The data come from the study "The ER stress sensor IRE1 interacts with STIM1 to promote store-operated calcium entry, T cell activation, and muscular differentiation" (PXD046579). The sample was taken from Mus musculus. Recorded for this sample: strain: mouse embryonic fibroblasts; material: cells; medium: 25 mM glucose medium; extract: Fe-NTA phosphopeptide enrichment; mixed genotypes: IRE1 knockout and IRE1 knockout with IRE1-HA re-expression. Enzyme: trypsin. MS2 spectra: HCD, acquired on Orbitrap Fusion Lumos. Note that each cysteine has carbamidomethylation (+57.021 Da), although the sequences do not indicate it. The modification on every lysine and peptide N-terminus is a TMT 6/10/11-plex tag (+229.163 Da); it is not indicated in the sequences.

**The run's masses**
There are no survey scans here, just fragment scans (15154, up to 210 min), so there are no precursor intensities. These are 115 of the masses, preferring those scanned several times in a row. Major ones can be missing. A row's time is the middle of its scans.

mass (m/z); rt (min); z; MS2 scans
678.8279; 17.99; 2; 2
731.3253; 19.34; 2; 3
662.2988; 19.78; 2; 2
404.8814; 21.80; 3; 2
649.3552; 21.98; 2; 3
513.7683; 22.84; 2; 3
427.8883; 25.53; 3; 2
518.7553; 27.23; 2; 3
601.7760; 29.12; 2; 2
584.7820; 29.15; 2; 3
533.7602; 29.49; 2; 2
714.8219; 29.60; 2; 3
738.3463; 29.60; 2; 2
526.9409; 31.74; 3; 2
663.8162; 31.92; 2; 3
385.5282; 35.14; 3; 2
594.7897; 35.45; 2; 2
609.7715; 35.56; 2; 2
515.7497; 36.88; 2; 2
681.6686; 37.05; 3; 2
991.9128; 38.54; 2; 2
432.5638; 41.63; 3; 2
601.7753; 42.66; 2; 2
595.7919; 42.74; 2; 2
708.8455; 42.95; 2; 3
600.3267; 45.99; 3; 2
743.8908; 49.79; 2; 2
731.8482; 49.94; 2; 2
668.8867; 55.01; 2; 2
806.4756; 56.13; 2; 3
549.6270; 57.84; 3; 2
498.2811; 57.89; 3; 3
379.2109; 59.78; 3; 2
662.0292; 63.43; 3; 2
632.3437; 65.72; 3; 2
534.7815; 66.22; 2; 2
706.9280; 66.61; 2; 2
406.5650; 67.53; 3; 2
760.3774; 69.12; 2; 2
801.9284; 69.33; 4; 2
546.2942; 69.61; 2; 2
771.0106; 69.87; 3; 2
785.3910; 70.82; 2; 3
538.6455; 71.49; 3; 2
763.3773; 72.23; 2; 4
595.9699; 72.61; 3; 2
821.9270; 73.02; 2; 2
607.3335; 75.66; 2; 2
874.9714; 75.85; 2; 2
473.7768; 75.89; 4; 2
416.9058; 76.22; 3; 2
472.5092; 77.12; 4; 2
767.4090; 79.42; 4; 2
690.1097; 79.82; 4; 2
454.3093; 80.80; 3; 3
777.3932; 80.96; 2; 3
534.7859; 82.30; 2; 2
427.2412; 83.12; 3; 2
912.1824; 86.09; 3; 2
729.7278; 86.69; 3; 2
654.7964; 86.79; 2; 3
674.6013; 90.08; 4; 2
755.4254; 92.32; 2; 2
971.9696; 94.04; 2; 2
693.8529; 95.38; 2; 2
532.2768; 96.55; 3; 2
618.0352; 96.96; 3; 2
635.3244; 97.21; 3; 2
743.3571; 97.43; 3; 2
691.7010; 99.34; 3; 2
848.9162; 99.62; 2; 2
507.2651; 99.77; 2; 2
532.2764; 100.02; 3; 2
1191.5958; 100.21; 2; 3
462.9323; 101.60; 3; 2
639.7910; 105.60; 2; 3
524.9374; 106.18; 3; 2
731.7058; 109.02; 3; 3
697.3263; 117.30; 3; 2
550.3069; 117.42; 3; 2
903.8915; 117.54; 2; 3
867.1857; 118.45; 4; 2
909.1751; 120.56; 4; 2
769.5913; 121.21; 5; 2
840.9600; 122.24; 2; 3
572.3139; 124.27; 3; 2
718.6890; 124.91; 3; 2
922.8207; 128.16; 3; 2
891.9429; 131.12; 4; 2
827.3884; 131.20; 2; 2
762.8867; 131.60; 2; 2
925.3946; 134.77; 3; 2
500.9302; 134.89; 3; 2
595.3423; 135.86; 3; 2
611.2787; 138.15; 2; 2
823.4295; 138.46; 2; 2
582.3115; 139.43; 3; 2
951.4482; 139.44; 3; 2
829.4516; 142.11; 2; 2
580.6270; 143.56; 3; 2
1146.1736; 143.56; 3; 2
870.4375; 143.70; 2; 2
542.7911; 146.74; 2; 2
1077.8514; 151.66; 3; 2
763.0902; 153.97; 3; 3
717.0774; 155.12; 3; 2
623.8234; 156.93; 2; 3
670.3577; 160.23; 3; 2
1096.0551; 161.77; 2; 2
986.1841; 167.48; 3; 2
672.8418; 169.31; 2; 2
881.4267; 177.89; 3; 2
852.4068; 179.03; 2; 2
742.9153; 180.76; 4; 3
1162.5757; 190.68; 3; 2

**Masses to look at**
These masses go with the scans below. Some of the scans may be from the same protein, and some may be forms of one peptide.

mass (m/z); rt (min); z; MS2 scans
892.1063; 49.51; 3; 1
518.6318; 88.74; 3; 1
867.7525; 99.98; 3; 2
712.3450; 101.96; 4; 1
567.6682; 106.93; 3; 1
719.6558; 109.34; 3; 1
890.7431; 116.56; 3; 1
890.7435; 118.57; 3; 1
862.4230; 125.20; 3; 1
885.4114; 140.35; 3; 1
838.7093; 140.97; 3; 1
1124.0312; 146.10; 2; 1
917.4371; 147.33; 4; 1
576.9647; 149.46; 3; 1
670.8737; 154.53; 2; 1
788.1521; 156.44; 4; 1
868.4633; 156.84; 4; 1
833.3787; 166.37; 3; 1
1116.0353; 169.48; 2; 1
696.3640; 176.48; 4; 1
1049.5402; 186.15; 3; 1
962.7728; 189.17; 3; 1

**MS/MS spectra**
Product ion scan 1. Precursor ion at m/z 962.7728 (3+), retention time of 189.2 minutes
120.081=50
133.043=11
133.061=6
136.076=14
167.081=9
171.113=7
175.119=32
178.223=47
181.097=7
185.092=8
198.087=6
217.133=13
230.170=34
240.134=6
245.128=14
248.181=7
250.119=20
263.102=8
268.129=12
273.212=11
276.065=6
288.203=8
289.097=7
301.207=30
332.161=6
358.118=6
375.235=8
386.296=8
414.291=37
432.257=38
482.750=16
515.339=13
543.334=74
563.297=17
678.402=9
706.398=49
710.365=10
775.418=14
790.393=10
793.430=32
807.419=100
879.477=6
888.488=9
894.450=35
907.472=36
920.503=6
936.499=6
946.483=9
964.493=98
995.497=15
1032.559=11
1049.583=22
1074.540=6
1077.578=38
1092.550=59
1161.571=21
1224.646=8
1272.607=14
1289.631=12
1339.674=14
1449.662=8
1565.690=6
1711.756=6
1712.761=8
Assignments: imm F = 120.081, imm C(cam) = 133.043, imm Y = 136.076, internal-SP-H2O = 167.081, internal-GI = 171.113, y1 = 175.119, internal-SP = 185.092, internal-PF-CO = 217.133, whole tag = 230.170, internal-PF = 245.128, internal-FD = 263.102, a1 = 273.212, internal-DC = 276.065, y2 = 288.203, internal-CQ = 289.097, b1 = 301.207, internal-SPF = 332.161, y3 = 375.235, a2 = 386.296, b2 = 414.291, y4 = 432.257, a3 = 515.339, b3 = 543.334, y5 = 563.297, a4 = 678.402, b4 = 706.398, y6 = 710.365, b5-H2O = 775.418, y7-NH3 = 790.393, b5 = 793.430, y7 = 807.419, a6 = 879.477, y8 = 894.450, b6 = 907.472, a7 = 936.499, b7-H2O = 946.483, b7 = 964.493, y9 = 995.497, a8 = 1049.583, y10-H2O = 1074.540, b8 = 1077.578, y10 = 1092.550, y11-H3PO4 = 1161.571, b9 = 1224.646, y12-H3PO4 = 1289.631, b10 = 1339.674, y13-H3PO4 = 1449.662, y15-H3PO4 = 1711.756, y15-H3PO4 13C = 1712.761
Ranking:
- ALEYSNGIFDCQS(ph)PTSPFMGSLR (prob. 0.99)

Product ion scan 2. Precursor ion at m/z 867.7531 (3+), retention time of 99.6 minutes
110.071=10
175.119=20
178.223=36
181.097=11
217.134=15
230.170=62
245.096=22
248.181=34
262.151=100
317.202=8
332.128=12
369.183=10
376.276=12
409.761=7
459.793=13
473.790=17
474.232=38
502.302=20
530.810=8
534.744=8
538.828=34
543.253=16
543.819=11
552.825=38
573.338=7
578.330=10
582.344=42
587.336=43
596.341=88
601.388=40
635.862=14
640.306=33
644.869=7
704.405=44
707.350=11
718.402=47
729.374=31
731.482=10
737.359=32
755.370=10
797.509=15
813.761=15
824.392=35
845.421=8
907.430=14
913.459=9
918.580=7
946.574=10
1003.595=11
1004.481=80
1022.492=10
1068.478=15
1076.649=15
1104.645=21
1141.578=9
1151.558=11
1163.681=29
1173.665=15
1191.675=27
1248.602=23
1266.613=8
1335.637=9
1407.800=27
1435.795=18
Assignments: y1 = 175.119, whole tag = 230.170, internal-PM(ox) = 245.096, y2 = 262.151, b1 = 317.202, internal-PM(ox)S = 332.128, y7-H3PO4++ = 369.183, b4++ = 409.761, b5++ = 473.790, y4 = 474.232, b6++ = 502.302, y10-H3PO4++ = 534.744, y5-H3PO4 = 543.253, b7-H2O++ = 543.819, b7++ = 552.825, b8-H2O++ = 587.336, b8++ = 596.341, b9-H2O++ = 635.862, y6-H3PO4 = 640.306, b9++ = 644.869, b10++ = 718.402, b3 = 731.482, y7-H3PO4 = 737.359, y8-H3PO4 = 824.392, a5 = 918.580, b5 = 946.574, b6 = 1003.595, y10-H3PO4 = 1068.478, a7 = 1076.649, b7 = 1104.645, a8 = 1163.681, b8-H2O = 1173.665, b8 = 1191.675, a10 = 1407.800, b10 = 1435.795
Ranking:
- SKGSQGTSPFPM(ox)SPPS(ph)PDSR (prob. 0.98)

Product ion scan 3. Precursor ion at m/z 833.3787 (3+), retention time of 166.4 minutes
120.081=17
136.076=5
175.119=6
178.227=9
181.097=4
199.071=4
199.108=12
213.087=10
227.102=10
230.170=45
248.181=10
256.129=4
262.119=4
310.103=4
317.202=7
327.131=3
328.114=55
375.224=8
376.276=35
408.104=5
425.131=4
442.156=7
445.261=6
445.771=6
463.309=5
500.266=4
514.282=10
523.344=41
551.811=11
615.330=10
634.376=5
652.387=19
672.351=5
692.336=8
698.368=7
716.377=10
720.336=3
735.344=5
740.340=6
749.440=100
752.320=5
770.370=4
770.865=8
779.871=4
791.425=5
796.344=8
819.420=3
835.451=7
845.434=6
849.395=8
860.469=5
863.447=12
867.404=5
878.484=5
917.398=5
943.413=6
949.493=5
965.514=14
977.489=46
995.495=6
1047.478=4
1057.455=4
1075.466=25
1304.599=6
Assignments: imm F = 120.081, internal-EP-CO = 199.108, internal-PD = 213.087, internal-EP = 227.102, whole tag = 230.170, internal-FN = 262.119, b1 = 317.202, internal-NPD = 327.131, internal-PDD = 328.114, y4++ = 375.224, y1 = 376.276, internal-NPDD = 442.156, b2 = 445.261, b3-H3PO4 = 514.282, y2 = 523.344, b4-H3PO4 = 615.330, y3-H2O = 634.376, y3 = 652.387, b5-H3PO4 = 716.377, y4 = 749.440, b5-H2O = 796.344, y5-H2O = 860.469, b6-H3PO4 = 863.447, y5 = 878.484, b6-H2O = 943.413, y6 = 965.514, b7-H3PO4 = 977.489, a7 = 1047.478, b7-H2O = 1057.455, b7 = 1075.466, b10-H3PO4 = 1304.599
Ranking:
- SQS(ph)TTFNPDDMSEPEFK (prob. 0.80)
- SQST(ph)TFNPDDMSEPEFK (prob. 0.15)
The fragments leave the site open.

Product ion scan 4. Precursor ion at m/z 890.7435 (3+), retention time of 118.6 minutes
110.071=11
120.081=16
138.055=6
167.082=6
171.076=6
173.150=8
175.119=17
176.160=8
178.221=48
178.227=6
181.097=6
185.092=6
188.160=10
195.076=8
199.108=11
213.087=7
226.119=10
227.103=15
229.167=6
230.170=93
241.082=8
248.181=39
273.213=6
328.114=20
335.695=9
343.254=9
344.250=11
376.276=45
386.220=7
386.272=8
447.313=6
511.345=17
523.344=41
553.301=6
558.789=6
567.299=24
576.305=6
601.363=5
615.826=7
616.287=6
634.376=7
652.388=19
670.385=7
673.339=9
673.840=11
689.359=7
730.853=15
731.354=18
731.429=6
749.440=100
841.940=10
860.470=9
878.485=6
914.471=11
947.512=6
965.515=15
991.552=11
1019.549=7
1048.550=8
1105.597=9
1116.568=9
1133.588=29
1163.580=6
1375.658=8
Assignments: imm F = 120.081, internal-PD-CO = 185.092, internal-EP-CO = 199.108, internal-PD = 213.087, internal-EP = 227.103, whole tag = 230.170, internal-PDD = 328.114, b4-H3PO4++ = 335.695, y1 = 376.276, b5-H3PO4++ = 386.220, b1 = 386.272, y2 = 523.344, b8-H3PO4++ = 567.299, b3 = 601.363, b9-H3PO4++ = 615.826, b8++ = 616.287, y3-H2O = 634.376, y3 = 652.388, b4-H3PO4 = 670.385, b10-H3PO4++ = 673.339, b10-H3PO4++ 13C = 673.840, b11-H3PO4++ = 730.853, b11-H3PO4++ 13C = 731.354, y4-H2O = 731.429, y4 = 749.440, y5-H2O = 860.470, y5 = 878.485, y6-H2O = 947.512, y6 = 965.515, b7-H3PO4 = 1019.549, y7-CH4SO = 1048.550, b8-H3PO4 = 1133.588, y8-CH4SO = 1163.580, y10-CH4SO = 1375.658
Ranking:
- RSQS(ph)TTFNPDDM(ox)SEPEFK (prob. 0.90)
- RS(ph)QSTTFNPDDM(ox)SEPEFK (prob. 0.05)
The fragments leave the site open.

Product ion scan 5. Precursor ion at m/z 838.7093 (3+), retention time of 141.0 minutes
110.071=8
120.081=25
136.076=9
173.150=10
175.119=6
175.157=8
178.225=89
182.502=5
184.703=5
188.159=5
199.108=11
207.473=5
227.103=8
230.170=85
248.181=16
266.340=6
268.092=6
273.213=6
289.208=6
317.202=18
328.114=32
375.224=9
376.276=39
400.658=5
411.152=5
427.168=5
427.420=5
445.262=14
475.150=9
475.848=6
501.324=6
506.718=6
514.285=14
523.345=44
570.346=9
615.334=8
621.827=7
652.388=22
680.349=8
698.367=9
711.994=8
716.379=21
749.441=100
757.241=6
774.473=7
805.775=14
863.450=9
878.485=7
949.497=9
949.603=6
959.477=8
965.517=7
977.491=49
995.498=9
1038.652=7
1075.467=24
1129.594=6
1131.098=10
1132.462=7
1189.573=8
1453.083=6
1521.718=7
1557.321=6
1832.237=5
Relative to scan 4, the neutral mass is about 156.10 Da lighter. Shared peaks include scan 4's y1, y2, y3, y4, y5 and y6. Shifted by that mass: that scan's b3 to 445.262 (b2 here).
Assignments: imm F = 120.081, internal-EP-CO = 199.108, internal-EP = 227.103, whole tag = 230.170, a1 = 289.208, b1 = 317.202, internal-PDD = 328.114, y4++ = 375.224, y1 = 376.276, b2 = 445.262, internal-PDDM(ox) = 475.150, b3-H3PO4 = 514.285, y2 = 523.345, b4-H3PO4 = 615.334, y3 = 652.388, b5-H3PO4 = 716.379, y4 = 749.441, b6-H3PO4 = 863.450, y5 = 878.485, y6 = 965.517, b7-H3PO4 = 977.491, b7 = 1075.467, b9-H3PO4 = 1189.573
Ranking:
- SQS(ph)TTFNPDDM(ox)SEPEFK (prob. 0.65)
- SQST(ph)TFNPDDM(ox)SEPEFK (prob. 0.20)
- SQSTT(ph)FNPDDM(ox)SEPEFK (prob. 0.15)
The fragments leave the site open.

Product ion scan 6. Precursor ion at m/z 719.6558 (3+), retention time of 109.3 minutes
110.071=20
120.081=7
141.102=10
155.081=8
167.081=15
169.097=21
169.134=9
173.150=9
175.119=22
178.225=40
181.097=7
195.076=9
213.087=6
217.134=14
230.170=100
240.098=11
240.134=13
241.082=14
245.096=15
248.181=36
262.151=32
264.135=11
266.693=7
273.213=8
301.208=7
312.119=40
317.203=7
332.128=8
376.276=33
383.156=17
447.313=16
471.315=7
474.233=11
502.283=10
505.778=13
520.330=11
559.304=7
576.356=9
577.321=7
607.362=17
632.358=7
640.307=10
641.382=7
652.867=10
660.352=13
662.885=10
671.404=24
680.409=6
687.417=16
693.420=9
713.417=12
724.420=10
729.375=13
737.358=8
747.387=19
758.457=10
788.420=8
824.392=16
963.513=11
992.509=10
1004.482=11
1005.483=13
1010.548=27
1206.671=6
Against scan 2, the neutral mass is about 444.29 Da lighter. Recurring here: that scan's y1, y2 and y4. Moved by the same mass: scan 2's b5 to 502.283 (b3 here), b6 to 559.304 (b4 here), b7 to 660.352 (b5 here), b8 to 747.387 (b6 here).
Assignments: imm F = 120.081, y1 = 175.119, whole tag = 230.170, y2 = 262.151, y4 = 474.233, b3 = 502.283, b4 = 559.304, a5 = 632.358, y6-H3PO4 = 640.307, b5 = 660.352, b6-H2O = 729.375, y7-H3PO4 = 737.358, b6 = 747.387, y8-H3PO4 = 824.392
Ranking:
- GSQGTSPFPM(ox)SPPS(ph)PDSR (prob. 0.90)
- GSQGTSPFPM(ox)S(ph)PPSPDSR (prob. 0.05)
The fragments leave the site open.

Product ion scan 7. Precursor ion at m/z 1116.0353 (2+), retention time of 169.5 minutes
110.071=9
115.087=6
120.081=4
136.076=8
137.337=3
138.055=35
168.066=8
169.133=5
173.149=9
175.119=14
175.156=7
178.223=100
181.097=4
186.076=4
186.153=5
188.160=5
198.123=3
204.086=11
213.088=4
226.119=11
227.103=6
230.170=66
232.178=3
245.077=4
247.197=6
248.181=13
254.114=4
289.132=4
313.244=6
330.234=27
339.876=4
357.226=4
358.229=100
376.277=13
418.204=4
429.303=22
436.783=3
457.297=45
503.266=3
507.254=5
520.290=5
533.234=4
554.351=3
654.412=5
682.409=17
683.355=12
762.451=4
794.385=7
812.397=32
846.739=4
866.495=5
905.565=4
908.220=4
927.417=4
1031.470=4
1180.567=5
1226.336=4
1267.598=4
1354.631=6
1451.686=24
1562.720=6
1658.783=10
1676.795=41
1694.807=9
Assignments: imm Y = 136.076, y1 = 175.119, internal-PQ-CO = 198.123, internal-PQ = 226.119, whole tag = 230.170, internal-DE = 245.077, y2-NH3 = 289.132, a1 = 330.234, b1 = 358.229, a2 = 429.303, b2 = 457.297, y4-NH3 = 503.266, y4 = 520.290, b3 = 554.351, a4 = 654.412, b4 = 682.409, y5 = 683.355, y6-H2O = 794.385, y6 = 812.397, b6 = 866.495, y7 = 927.417, y10-H3PO4 = 1180.567, y11-H3PO4 = 1267.598, y12-H3PO4 = 1354.631, y13-H3PO4 = 1451.686, y15-H3PO4 = 1676.795
Ranking:
- QVPQPSSAS(ph)LDEYTLMR (prob. 0.70)
- QVPQPSS(ph)ASLDEYTLMR (prob. 0.25)
The fragments leave the site open.

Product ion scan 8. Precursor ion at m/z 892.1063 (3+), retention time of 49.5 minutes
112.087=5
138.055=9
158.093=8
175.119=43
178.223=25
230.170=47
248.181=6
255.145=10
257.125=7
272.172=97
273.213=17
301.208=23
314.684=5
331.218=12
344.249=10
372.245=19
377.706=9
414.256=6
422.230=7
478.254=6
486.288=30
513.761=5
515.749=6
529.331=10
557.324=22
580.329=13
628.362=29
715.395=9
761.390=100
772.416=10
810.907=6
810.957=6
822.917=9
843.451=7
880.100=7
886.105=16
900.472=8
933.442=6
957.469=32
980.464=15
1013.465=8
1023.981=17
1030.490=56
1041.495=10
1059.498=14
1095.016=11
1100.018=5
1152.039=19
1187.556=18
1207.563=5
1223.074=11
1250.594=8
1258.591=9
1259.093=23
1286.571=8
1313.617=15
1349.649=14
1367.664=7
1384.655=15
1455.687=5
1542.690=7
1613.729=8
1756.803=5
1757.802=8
Assignments: imm R-NH3 = 112.087, y1-NH3 = 158.093, y1 = 175.119, whole tag = 230.170, internal-ANA = 257.125, a1 = 273.213, b1 = 301.208, a2 = 344.249, b2 = 372.245, b3 = 486.288, y12++ = 515.749, a4 = 529.331, b4 = 557.324, b5 = 628.362, b6 = 715.395, y9 = 761.390, b7 = 772.416, b18++ = 822.917, b8 = 843.451, precursor-H2O+++ = 886.105, b9 = 900.472, y11 = 933.442, b21++ = 957.469, y24++ = 980.464, y12-NH3 = 1013.465, y25++ = 1023.981, y12 = 1030.490, y26++ = 1059.498, y27++ = 1095.016, y28++ = 1152.039, y29++ = 1187.556, b29++ = 1250.594, y15-NH3 = 1313.617, b16-NH3 = 1384.655, y17-NH3 = 1455.687, y21-NH3 = 1757.802
Ranking:
- AANAASGAGGSSAAAGSRPGDGGSLGSGAR (prob. 0.90)

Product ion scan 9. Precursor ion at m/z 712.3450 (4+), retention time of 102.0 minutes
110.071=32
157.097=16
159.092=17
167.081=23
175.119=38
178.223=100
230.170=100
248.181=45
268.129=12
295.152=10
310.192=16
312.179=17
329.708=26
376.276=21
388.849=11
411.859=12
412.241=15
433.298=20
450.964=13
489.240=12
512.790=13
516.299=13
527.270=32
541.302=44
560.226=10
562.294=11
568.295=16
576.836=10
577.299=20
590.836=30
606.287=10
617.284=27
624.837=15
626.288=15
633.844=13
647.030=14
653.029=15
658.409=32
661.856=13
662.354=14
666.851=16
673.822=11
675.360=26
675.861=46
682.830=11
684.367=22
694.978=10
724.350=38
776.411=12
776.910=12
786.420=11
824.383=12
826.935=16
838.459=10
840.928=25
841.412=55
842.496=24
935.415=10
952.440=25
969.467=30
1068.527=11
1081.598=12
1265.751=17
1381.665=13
Assignments: imm H = 110.071, imm W = 159.092, y1 = 175.119, whole tag = 230.170, y2-NH3 = 295.152, y2 = 312.179, b7+++ = 388.849, b5-H3PO4++ = 412.241, b10+++ = 489.240, y4 = 527.270, b8-H3PO4++ = 577.299, b8-H2O++ = 617.284, b8++ = 626.288, b9-H3PO4++ = 633.844, b9-H2O++ = 673.822, b9++ = 682.830, b10-H3PO4++ = 684.367, b10-H2O++ = 724.350, b12-H3PO4++ = 776.411, b12-H3PO4++ 13C = 776.910, y6-NH3 = 824.383, b13-H3PO4++ = 840.928, y6 = 841.412, y7-NH3 = 952.440, y7 = 969.467, y8 = 1068.527, y11 = 1381.665
Ranking:
- RRPS(ph)DENSITPSEVQQWTNHR (prob. 0.95)

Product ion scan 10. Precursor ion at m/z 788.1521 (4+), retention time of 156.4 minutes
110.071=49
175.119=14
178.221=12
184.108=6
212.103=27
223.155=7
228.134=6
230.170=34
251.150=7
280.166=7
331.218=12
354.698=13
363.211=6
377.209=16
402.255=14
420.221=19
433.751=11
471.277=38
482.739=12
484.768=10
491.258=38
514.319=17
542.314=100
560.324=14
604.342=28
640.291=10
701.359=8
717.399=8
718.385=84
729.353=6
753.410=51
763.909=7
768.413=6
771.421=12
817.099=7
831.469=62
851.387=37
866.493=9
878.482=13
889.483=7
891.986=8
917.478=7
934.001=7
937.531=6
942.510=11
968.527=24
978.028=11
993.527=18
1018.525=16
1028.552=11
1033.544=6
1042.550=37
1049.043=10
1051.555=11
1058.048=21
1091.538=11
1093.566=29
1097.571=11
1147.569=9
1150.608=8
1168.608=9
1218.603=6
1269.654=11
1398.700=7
Assignments: imm H = 110.071, y1 = 175.119, internal-PN-CO = 184.108, internal-PN = 212.103, internal-HL-CO = 223.155, internal-NL = 228.134, whole tag = 230.170, internal-HL = 251.150, b1 = 331.218, b2 = 402.255, y4 = 420.221, b3-H3PO4 = 471.277, y9++ = 484.768, y5 = 491.258, b4-H3PO4 = 542.314, y6 = 604.342, b4 = 640.291, y7-NH3 = 701.359, internal-ETEK = 717.399, y7 = 718.385, b6-H3PO4 = 753.410, y8 = 831.469, b6 = 851.387, b7-H3PO4 = 866.493, y14++ = 878.482, b13-H3PO4++ = 891.986, y15-H2O++ = 934.001, b8-H3PO4 = 937.531, b14-H3PO4++ = 942.510, y9 = 968.527, b15-H3PO4++ = 978.028, y16++ = 993.527, b16-H3PO4++ = 1042.550, y17-H2O++ = 1049.043, y17++ = 1058.048, b16++ = 1091.538, y18++ = 1093.566, y10 = 1097.571, y11-H2O = 1150.608, y11 = 1168.608, y12 = 1269.654, y13 = 1398.700
Ranking:
- TAS(ph)APNLAETEKETAEHLNLAGTSR (prob. 0.99)

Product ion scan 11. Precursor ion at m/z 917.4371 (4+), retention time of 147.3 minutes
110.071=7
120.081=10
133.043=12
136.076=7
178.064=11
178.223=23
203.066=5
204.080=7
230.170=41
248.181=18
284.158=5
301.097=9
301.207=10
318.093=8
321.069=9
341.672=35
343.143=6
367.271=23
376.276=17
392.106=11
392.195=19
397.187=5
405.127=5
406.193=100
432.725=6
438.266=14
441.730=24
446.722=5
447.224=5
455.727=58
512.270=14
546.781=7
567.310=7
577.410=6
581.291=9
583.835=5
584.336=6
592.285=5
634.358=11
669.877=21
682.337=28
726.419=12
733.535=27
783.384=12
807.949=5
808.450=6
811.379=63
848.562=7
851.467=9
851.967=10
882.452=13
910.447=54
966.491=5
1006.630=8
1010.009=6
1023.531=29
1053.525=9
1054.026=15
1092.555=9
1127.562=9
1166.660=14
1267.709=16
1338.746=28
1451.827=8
Assignments: imm H = 110.071, imm F = 120.081, imm C(cam) = 133.043, imm Y = 136.076, internal-SD = 203.066, whole tag = 230.170, b3++ = 284.158, b1 = 301.207, internal-SDD = 318.093, internal-CC = 321.069, b4++ = 341.672, y2++ = 367.271, y1 = 376.276, internal-CCA = 392.106, b5-H2O++ = 397.187, internal-SSDD = 405.127, b5++ = 406.193, b2 = 438.266, b6-H2O++ = 446.722, b6-H2O++ 13C = 447.224, b6++ = 455.727, b7++ = 512.270, b3 = 567.310, y6++ = 583.835, y6++ 13C = 584.336, b8++ = 592.285, y7++ = 634.358, y8++ = 669.877, b4 = 682.337, y9++ = 726.419, y2 = 733.535, a5 = 783.384, y10++ = 807.949, y10++ 13C = 808.450, b5 = 811.379, y3 = 848.562, y11++ = 851.467, y11++ 13C = 851.967, a6 = 882.452, b6 = 910.447, y13++ = 966.491, y5 = 1006.630, y14++ = 1010.009, b7 = 1023.531, y15++ = 1053.525, y15++ 13C = 1054.026, y6 = 1166.660, y7 = 1267.709, y8 = 1338.746, y9 = 1451.827
Ranking:
- AHEDEVLCCAFSSDDSYIATCSADKK (prob. 0.99)

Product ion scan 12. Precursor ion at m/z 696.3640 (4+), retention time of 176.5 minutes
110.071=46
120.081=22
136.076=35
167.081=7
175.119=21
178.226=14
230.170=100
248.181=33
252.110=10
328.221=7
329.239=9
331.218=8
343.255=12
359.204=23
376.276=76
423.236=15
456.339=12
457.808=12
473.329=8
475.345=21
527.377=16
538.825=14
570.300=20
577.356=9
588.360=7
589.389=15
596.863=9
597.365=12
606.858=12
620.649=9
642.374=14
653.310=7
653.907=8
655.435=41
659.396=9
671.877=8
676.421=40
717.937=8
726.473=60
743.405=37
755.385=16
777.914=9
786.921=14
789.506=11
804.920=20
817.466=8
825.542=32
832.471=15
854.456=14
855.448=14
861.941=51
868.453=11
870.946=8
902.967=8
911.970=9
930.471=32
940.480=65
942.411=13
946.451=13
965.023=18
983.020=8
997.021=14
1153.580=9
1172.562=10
Assignments: imm H = 110.071, y1 = 175.119, whole tag = 230.170, b1 = 343.255, y3 = 359.204, b2 = 456.339, b3 = 527.377, b8++ = 538.825, y6-H3PO4 = 570.300, b9++ = 588.360, y17+++ = 653.310, b4 = 655.435, precursor-H3PO4++++ = 671.877, b5 = 726.473, y14-H3PO4++ = 755.385, y15-H3PO4++ = 804.920, b6 = 825.542, y16-H3PO4++ = 861.941, y17-H3PO4++ = 930.471, y9-H3PO4 = 942.411
Ranking:
- LLAQAVHNVNLALRPCDAAS(ph)PSR (prob. 0.98)

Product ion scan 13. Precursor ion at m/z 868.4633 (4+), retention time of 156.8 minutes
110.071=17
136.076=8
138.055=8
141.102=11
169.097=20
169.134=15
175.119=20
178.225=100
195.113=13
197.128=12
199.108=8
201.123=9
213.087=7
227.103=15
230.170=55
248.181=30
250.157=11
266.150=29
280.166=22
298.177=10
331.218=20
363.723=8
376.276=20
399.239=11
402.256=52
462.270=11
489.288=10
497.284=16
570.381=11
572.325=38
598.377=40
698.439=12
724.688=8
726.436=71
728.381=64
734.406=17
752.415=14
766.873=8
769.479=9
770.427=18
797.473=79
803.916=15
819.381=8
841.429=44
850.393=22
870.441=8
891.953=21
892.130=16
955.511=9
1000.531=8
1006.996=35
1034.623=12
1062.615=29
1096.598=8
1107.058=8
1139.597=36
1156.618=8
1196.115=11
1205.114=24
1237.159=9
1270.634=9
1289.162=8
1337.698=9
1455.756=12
Assignments: imm Y = 136.076, internal-AP-CO = 141.102, internal-AP = 169.097, internal-PV-CO = 169.134, y1 = 175.119, internal-PP = 195.113, internal-PV = 197.128, internal-TP = 199.108, internal-VT = 201.123, internal-PE = 227.103, whole tag = 230.170, internal-APP = 266.150, internal-PVT-H2O = 280.166, internal-PVT = 298.177, b1 = 331.218, b2 = 402.256, internal-PPAPV = 462.270, y5 = 497.284, a4 = 570.381, b4 = 598.377, a5 = 698.439, b5 = 726.436, y14++ = 728.381, a6 = 769.479, b6 = 797.473, y16++ = 841.429, y17++ = 891.953, y26+++ = 892.130, y9-NH3 = 955.511, y19++ = 1006.996, a9 = 1034.623, b9 = 1062.615, y21++ = 1107.058, y11-NH3 = 1139.597, y11 = 1156.618, y23-H2O++ = 1196.115, y23++ = 1205.114, y12-NH3 = 1270.634, y25++ = 1289.162, y26++ = 1337.698, y14 = 1455.756
Ranking:
- TAPVQAPPAPVTVTETPEPAMPSGVYRPPGAR (prob. 0.90)

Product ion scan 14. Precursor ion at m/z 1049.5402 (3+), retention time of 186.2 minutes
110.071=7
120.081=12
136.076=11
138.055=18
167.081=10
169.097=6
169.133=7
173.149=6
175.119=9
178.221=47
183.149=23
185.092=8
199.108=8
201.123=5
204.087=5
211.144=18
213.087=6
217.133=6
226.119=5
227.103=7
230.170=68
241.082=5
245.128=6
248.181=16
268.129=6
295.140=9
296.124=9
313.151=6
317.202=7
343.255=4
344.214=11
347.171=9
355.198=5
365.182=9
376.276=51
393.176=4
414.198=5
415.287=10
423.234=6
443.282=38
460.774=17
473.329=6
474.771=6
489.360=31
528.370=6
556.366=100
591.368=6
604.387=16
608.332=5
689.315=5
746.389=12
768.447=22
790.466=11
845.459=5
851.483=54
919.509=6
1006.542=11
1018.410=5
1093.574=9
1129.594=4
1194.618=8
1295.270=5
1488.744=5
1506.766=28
Assignments: internal-PS-H2O = 167.081, internal-IP-CO = 183.149, internal-PS = 185.092, internal-TP = 199.108, internal-IP = 211.144, internal-PD = 213.087, whole tag = 230.170, internal-PSQ-H2O = 295.140, internal-PSQ = 313.151, b1 = 344.214, y1 = 376.276, internal-PSQT = 414.198, a2 = 415.287, b2 = 443.282, y2 = 489.360, a3 = 528.370, b3 = 556.366, y3 = 604.387, b5 = 768.447, y4 = 790.466, b6-H3PO4 = 851.483, y5 = 919.509, y6 = 1006.542, y7 = 1093.574, y8 = 1194.618, y11-H2O = 1488.744, y11 = 1506.766
Ranking:
- NVIPDT(ph)PPSTPLVPSQTSSEWDIK (prob. 0.95)

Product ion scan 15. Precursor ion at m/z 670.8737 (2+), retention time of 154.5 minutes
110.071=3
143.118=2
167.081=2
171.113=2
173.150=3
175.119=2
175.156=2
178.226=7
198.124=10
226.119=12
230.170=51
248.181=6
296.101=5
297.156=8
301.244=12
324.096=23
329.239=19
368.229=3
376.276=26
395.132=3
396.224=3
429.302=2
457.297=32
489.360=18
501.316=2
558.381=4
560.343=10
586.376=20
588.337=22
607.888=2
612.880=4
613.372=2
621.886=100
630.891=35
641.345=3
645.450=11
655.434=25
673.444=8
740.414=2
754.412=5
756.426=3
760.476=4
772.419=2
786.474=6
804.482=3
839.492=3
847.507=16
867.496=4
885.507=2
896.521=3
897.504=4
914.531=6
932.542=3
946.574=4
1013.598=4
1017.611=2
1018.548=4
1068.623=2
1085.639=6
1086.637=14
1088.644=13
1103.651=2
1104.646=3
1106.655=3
Assignments: whole tag = 230.170, a1 = 301.244, b1 = 329.239, y1 = 376.276, a2 = 429.302, b2 = 457.297, y2 = 489.360, y3-H3PO4 = 558.381, a3 = 560.343, b3 = 588.337, precursor-H3PO4++ = 621.886, y4-H3PO4 = 655.434, b5-H3PO4 = 754.412, y5-H3PO4 = 786.474, b6-H3PO4 = 867.496, y6-H3PO4 = 914.531
Ranking:
- VQMPS(ph)LK (prob. 0.99)

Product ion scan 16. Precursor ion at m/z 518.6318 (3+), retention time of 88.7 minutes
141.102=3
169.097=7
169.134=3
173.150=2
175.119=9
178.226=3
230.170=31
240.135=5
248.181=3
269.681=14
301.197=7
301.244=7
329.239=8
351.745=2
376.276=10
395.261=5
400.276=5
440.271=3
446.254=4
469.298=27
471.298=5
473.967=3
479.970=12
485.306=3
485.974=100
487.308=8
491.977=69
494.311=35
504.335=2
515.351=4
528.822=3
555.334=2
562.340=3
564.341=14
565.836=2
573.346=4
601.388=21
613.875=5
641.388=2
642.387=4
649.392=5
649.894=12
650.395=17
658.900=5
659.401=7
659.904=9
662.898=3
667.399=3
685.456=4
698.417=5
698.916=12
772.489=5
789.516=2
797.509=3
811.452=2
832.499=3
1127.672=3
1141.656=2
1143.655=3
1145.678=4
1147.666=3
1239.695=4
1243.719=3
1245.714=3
Assignments: y1 = 175.119, whole tag = 230.170, a1 = 301.244, b1 = 329.239, y4++ = 351.745, y5++ = 395.261, b2 = 400.276, b3-H3PO4 = 469.298, y7-H2O++ = 485.306, precursor-H3PO4+++ = 485.974, y7++ = 494.311, y2-NH3 = 515.351, y8-H3PO4++ = 528.822, y9-H3PO4++ = 564.341, b5-H3PO4 = 667.399, y4-NH3 = 685.456, y5-NH3 = 772.489, y5 = 789.516, b7-H3PO4 = 811.452, y9-H3PO4 = 1127.672
Ranking:
- VAS(ph)PTSGLKR (prob. 0.85)
- VASPT(ph)SGLKR (prob. 0.15)
The fragments leave the site open.

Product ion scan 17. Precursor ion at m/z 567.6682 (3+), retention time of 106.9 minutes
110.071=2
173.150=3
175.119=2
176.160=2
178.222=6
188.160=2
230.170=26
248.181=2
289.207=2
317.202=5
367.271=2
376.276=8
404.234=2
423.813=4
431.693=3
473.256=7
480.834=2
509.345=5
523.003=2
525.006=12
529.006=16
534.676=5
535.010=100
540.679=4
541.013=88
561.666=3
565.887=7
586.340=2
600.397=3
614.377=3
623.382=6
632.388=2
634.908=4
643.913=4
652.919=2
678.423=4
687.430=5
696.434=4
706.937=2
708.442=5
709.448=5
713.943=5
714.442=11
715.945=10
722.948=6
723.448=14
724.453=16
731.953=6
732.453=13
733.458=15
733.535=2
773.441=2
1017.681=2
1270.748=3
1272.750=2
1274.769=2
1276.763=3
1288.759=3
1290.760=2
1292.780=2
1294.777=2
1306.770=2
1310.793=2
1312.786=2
Assignments: whole tag = 230.170, a1 = 289.207, b1 = 317.202, y2++ = 367.271, y1 = 376.276, b2 = 404.234, y3++ = 423.813, b3-H3PO4 = 473.256, y4++ = 480.834, y5++ = 509.345, precursor-H3PO4+++ = 535.010, precursor-H2O+++ = 561.666, y6++ = 565.887, b4-H3PO4 = 586.340, y7-H3PO4++ = 600.397, b8-H3PO4++ = 614.377, y8-H3PO4++ = 643.913, y2 = 733.535, y5 = 1017.681
Ranking:
- SSS(ph)LGNLKK (prob. 0.99)

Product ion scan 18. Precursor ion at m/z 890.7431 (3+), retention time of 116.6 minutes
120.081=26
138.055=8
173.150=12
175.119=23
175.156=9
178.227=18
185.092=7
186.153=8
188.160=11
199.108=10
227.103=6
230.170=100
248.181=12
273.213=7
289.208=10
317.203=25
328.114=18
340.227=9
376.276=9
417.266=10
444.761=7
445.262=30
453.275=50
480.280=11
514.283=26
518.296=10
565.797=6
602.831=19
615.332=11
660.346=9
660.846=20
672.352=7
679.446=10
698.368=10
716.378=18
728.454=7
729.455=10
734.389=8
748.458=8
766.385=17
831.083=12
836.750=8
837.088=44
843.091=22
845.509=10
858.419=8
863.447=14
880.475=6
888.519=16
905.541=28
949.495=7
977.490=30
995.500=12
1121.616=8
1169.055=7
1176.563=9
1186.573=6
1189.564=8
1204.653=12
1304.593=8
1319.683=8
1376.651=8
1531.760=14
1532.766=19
Assignments: imm F = 120.081, y1 = 175.119, whole tag = 230.170, a1 = 289.208, b1 = 317.203, internal-PDD = 328.114, y3++ = 340.227, a2 = 417.266, y5-NH3++ = 444.761, b2 = 445.262, y5++ = 453.275, b3-H3PO4 = 514.283, b4-H3PO4 = 615.332, y3 = 679.446, b5-H3PO4 = 716.378, b6-H3PO4 = 863.447, y5-NH3 = 888.519, y5 = 905.541, b7-H3PO4 = 977.490, y7 = 1121.616, b9-H3PO4 = 1189.564, y8-CH4SO = 1204.653, b10-H3PO4 = 1304.593, y9-CH4SO = 1319.683, y11-CH4SO = 1531.760, y11-CH4SO 13C = 1532.766
Ranking:
- SQS(ph)TTFNPDDM(ox)SEPEFKR (prob. 0.60)
- SQSTT(ph)FNPDDM(ox)SEPEFKR (prob. 0.15)
- SQST(ph)TFNPDDM(ox)SEPEFKR (prob. 0.15)
- SQSTTFNPDDM(ox)S(ph)EPEFKR (prob. 0.05)
The fragments leave the site open.

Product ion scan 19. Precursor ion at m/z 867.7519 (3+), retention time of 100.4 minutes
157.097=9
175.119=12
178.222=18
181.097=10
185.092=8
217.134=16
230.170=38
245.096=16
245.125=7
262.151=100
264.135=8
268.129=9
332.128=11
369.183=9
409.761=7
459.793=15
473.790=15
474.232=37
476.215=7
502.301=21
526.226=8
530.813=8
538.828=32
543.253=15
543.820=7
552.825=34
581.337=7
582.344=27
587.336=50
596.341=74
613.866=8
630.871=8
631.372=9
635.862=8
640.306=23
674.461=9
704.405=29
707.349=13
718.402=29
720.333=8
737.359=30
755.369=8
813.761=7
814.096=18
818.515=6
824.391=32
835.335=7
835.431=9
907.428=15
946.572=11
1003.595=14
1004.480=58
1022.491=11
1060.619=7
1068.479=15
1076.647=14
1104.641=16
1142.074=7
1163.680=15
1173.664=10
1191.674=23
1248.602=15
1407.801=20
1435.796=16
The same precursor as scan 2. The peaks in common include that scan's b7++, b8, b8++, b10, b10++, y1, y2 and y4.
Assignments: internal-SP-CO = 157.097, y1 = 175.119, internal-SP = 185.092, whole tag = 230.170, internal-PM(ox) = 245.096, y2-NH3 = 245.125, y2 = 262.151, internal-PM(ox)S = 332.128, y7-H3PO4++ = 369.183, b4++ = 409.761, b5++ = 473.790, y4 = 474.232, b6++ = 502.301, y5-H3PO4 = 543.253, b7-H2O++ = 543.820, b7++ = 552.825, b8-H2O++ = 587.336, b8++ = 596.341, b9-H2O++ = 635.862, y6-H3PO4 = 640.306, b2 = 674.461, b10++ = 718.402, y7-H3PO4 = 737.359, b4 = 818.515, y8-H3PO4 = 824.391, y7 = 835.335, b5 = 946.572, b6 = 1003.595, y10-H3PO4 = 1068.479, a7 = 1076.647, b7 = 1104.641, a8 = 1163.680, b8-H2O = 1173.664, b8 = 1191.674, a10 = 1407.801, b10 = 1435.796
Ranking:
- SKGSQGTSPFPM(ox)SPPS(ph)PDSR (prob. 0.99)

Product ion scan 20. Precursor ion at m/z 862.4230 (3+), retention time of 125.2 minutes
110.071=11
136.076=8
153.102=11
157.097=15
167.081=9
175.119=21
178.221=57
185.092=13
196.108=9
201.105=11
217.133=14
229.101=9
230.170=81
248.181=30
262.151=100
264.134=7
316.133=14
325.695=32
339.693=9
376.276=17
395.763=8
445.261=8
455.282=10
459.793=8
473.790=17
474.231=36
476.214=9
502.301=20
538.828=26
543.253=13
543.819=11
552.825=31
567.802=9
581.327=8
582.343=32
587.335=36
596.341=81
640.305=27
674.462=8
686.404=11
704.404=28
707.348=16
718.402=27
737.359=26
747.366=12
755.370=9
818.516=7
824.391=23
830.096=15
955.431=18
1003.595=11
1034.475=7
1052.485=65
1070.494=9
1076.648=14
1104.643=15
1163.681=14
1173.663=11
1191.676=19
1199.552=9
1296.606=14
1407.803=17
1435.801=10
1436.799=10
Relative to scan 19, the neutral mass is about 15.99 Da lighter. Shared peaks include that scan's b7++, b8, b8++, b10, b10++, y1, y2 and y4.
Assignments: internal-SP-CO = 157.097, internal-SP-H2O = 167.081, y1 = 175.119, internal-SP = 185.092, internal-PM-CO = 201.105, internal-PM = 229.101, whole tag = 230.170, y2 = 262.151, internal-PMS = 316.133, b5++ = 473.790, y4 = 474.231, b6++ = 502.301, y5-H3PO4 = 543.253, b7-H2O++ = 543.819, b7++ = 552.825, b8-H2O++ = 587.335, b8++ = 596.341, y6-H3PO4 = 640.305, b2 = 674.462, b10++ = 718.402, y7-H3PO4 = 737.359, b4 = 818.516, y8-H3PO4 = 824.391, y9-H3PO4 = 955.431, b6 = 1003.595, y10-H3PO4 = 1052.485, a7 = 1076.648, b7 = 1104.643, a8 = 1163.681, b8-H2O = 1173.663, b8 = 1191.676, y11-H3PO4 = 1199.552, y12-H3PO4 = 1296.606, a10 = 1407.803, b10 = 1435.801, b10 13C = 1436.799
Ranking:
- SKGSQGTSPFPMSPPS(ph)PDSR (prob. 0.98)

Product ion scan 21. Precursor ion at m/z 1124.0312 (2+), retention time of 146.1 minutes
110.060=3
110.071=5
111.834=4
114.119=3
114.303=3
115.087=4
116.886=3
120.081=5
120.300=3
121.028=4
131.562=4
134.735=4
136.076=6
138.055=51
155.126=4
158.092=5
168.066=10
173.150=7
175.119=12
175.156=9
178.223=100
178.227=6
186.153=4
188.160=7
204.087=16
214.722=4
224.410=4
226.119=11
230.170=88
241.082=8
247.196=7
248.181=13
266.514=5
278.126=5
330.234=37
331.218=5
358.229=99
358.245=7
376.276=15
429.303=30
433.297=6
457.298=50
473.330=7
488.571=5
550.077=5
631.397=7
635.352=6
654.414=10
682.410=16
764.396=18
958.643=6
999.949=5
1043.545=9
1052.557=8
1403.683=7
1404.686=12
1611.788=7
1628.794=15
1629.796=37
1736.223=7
Assignments: imm Y = 136.076, y1-NH3 = 158.092, y1 = 175.119, whole tag = 230.170, a1 = 330.234, b1 = 358.229, a2 = 429.303, b2 = 457.298, y5-CH4SO = 635.352, a4 = 654.414, b4 = 682.410, y6-CH4SO = 764.396
Ranking:
- QVPQPS(ph)SASLDEYTLM(ox)R (prob. 0.30)
- QVPQPSS(ph)ASLDEYTLM(ox)R (prob. 0.25)
- QVPQPSSAS(ph)LDEYTLM(ox)R (prob. 0.20)
- QVPQPSSASLDEY(ph)TLM(ox)R (prob. 0.10)
The fragments leave the site open.

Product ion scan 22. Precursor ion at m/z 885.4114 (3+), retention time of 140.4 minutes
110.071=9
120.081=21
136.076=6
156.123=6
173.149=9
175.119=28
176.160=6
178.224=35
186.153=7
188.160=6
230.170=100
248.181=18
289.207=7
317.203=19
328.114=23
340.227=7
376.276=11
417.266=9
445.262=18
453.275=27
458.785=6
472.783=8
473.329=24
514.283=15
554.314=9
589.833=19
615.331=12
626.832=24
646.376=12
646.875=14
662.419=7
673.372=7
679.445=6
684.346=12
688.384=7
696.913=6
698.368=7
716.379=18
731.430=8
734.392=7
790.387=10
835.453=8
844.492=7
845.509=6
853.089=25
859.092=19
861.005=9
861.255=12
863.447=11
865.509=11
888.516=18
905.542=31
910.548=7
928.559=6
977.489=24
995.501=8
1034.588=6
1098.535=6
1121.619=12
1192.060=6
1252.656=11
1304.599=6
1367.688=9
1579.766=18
Assignments: imm F = 120.081, y1 = 175.119, whole tag = 230.170, a1 = 289.207, b1 = 317.203, internal-PDD = 328.114, y3++ = 340.227, a2 = 417.266, b2 = 445.262, y5++ = 453.275, b3-H3PO4 = 514.283, b4-H3PO4 = 615.331, y8++ = 626.832, y3-NH3 = 662.419, y3 = 679.445, y9++ = 684.346, b5-H3PO4 = 716.379, internal-PEFK = 731.430, y11++ = 790.387, b6-H3PO4 = 863.447, y5-NH3 = 888.516, y5 = 905.542, b7-H3PO4 = 977.489, y6 = 1034.588, y7 = 1121.619, y8 = 1252.656, b10-H3PO4 = 1304.599, y9 = 1367.688, y11 = 1579.766
Ranking:
- SQS(ph)TTFNPDDMSEPEFKR (prob. 0.60)
- SQST(ph)TFNPDDMSEPEFKR (prob. 0.20)
- SQSTT(ph)FNPDDMSEPEFKR (prob. 0.15)
The fragments leave the site open.

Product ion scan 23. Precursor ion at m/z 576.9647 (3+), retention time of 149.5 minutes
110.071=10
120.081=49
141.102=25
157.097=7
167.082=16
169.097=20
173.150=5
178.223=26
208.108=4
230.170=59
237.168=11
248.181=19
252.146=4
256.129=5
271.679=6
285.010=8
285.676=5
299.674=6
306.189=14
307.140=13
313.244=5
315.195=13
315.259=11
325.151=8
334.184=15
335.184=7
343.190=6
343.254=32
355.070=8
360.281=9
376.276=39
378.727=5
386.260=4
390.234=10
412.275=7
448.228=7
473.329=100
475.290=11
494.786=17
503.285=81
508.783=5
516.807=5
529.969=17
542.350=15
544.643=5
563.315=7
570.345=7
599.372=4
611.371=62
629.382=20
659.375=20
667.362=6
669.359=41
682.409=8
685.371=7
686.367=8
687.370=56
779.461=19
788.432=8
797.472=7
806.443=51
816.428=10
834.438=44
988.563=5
Assignments: imm F = 120.081, internal-PA-CO = 141.102, internal-PA = 169.097, whole tag = 230.170, y2++ = 237.168, internal-PAS = 256.129, y3-H3PO4++ = 271.679, y4-H3PO4++ = 315.195, a1 = 315.259, b1 = 343.254, y1 = 376.276, y6++ = 448.228, y2 = 473.329, a2 = 475.290, b2 = 503.285, y3-H3PO4 = 542.350, y4-H3PO4 = 629.382, a4 = 659.375, b4-H2O = 669.359, b4 = 687.370, y6-H3PO4 = 797.472, a5 = 806.443, b5-H2O = 816.428, b5 = 834.438
Ranking:
- LCPSFPASS(ph)PK (prob. 0.98)

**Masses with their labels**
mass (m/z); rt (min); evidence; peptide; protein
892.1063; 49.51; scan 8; AANAASGAGGSSAAAGSRPGDGGSLGSGAR; Cdv3
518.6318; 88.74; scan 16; VAS(ph)PTSGLKR (site uncertain); Irs2
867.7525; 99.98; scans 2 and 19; SKGSQGTSPFPM(ox)SPPS(ph)PDSR; Ppfibp1
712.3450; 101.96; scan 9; RRPS(ph)DENSITPSEVQQWTNHR; Ppfibp1
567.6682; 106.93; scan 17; SSS(ph)LGNLKK; Ppfibp1
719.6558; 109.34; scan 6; GSQGTSPFPM(ox)SPPS(ph)PDSR (site uncertain); Ppfibp1
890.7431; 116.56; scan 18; SQS(ph)TTFNPDDM(ox)SEPEFKR (site uncertain); Ppfibp1
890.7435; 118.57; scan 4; RSQS(ph)TTFNPDDM(ox)SEPEFK (site uncertain); Ppfibp1
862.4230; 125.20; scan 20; SKGSQGTSPFPMSPPS(ph)PDSR; Ppfibp1
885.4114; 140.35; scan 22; SQS(ph)TTFNPDDMSEPEFKR (site uncertain); Ppfibp1
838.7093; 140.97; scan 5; SQS(ph)TTFNPDDM(ox)SEPEFK (site uncertain); Ppfibp1
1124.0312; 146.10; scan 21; QVPQPS(ph)SASLDEYTLM(ox)R (site uncertain); Irs2
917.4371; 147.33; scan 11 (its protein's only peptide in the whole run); AHEDEVLCCAFSSDDSYIATCSADKK; Apaf1 (rests on one peptide)
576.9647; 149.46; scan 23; LCPSFPASS(ph)PK; Irs2
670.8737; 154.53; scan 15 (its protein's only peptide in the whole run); VQMPS(ph)LK; Ahnak2 (rests on one peptide)
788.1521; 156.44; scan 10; TAS(ph)APNLAETEKETAEHLNLAGTSR; Ppfibp1
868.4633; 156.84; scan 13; TAPVQAPPAPVTVTETPEPAMPSGVYRPPGAR; Cdv3
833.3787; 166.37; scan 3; SQS(ph)TTFNPDDMSEPEFK (site uncertain); Ppfibp1
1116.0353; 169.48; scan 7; QVPQPSSAS(ph)LDEYTLMR (site uncertain); Irs2
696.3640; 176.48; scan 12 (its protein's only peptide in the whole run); LLAQAVHNVNLALRPCDAAS(ph)PSR; Traf6 (rests on one peptide)
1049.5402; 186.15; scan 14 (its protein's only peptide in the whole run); NVIPDT(ph)PPSTPLVPSQTSSEWDIK; Akap11 (rests on one peptide)
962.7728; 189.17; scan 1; ALEYSNGIFDCQS(ph)PTSPFMGSLR; Ppfibp1

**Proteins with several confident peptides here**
- Scans 1, 2, 3, 4, 5, 6, 9, 10, 17, 18, 19, 20 and 22: 9 peptides of Liprin-beta-1 (Ppfibp1, Q8C8U0). These scans cover residues 25-47, 433-441, 498-542, 557-575 and 750-770 of its 969 residues.
- Scans 7, 16, 21 and 23: 3 peptides of Insulin receptor substrate 2 (Irs2, P81122). These scans cover residues 582-598, 608-618 and 1087-1096 of its 1321 residues.
- Scans 8 and 13: 2 peptides of Protein CDV3 (Cdv3, Q4VAA2). These scans cover residues 28-57 and 167-198 of its 281 residues.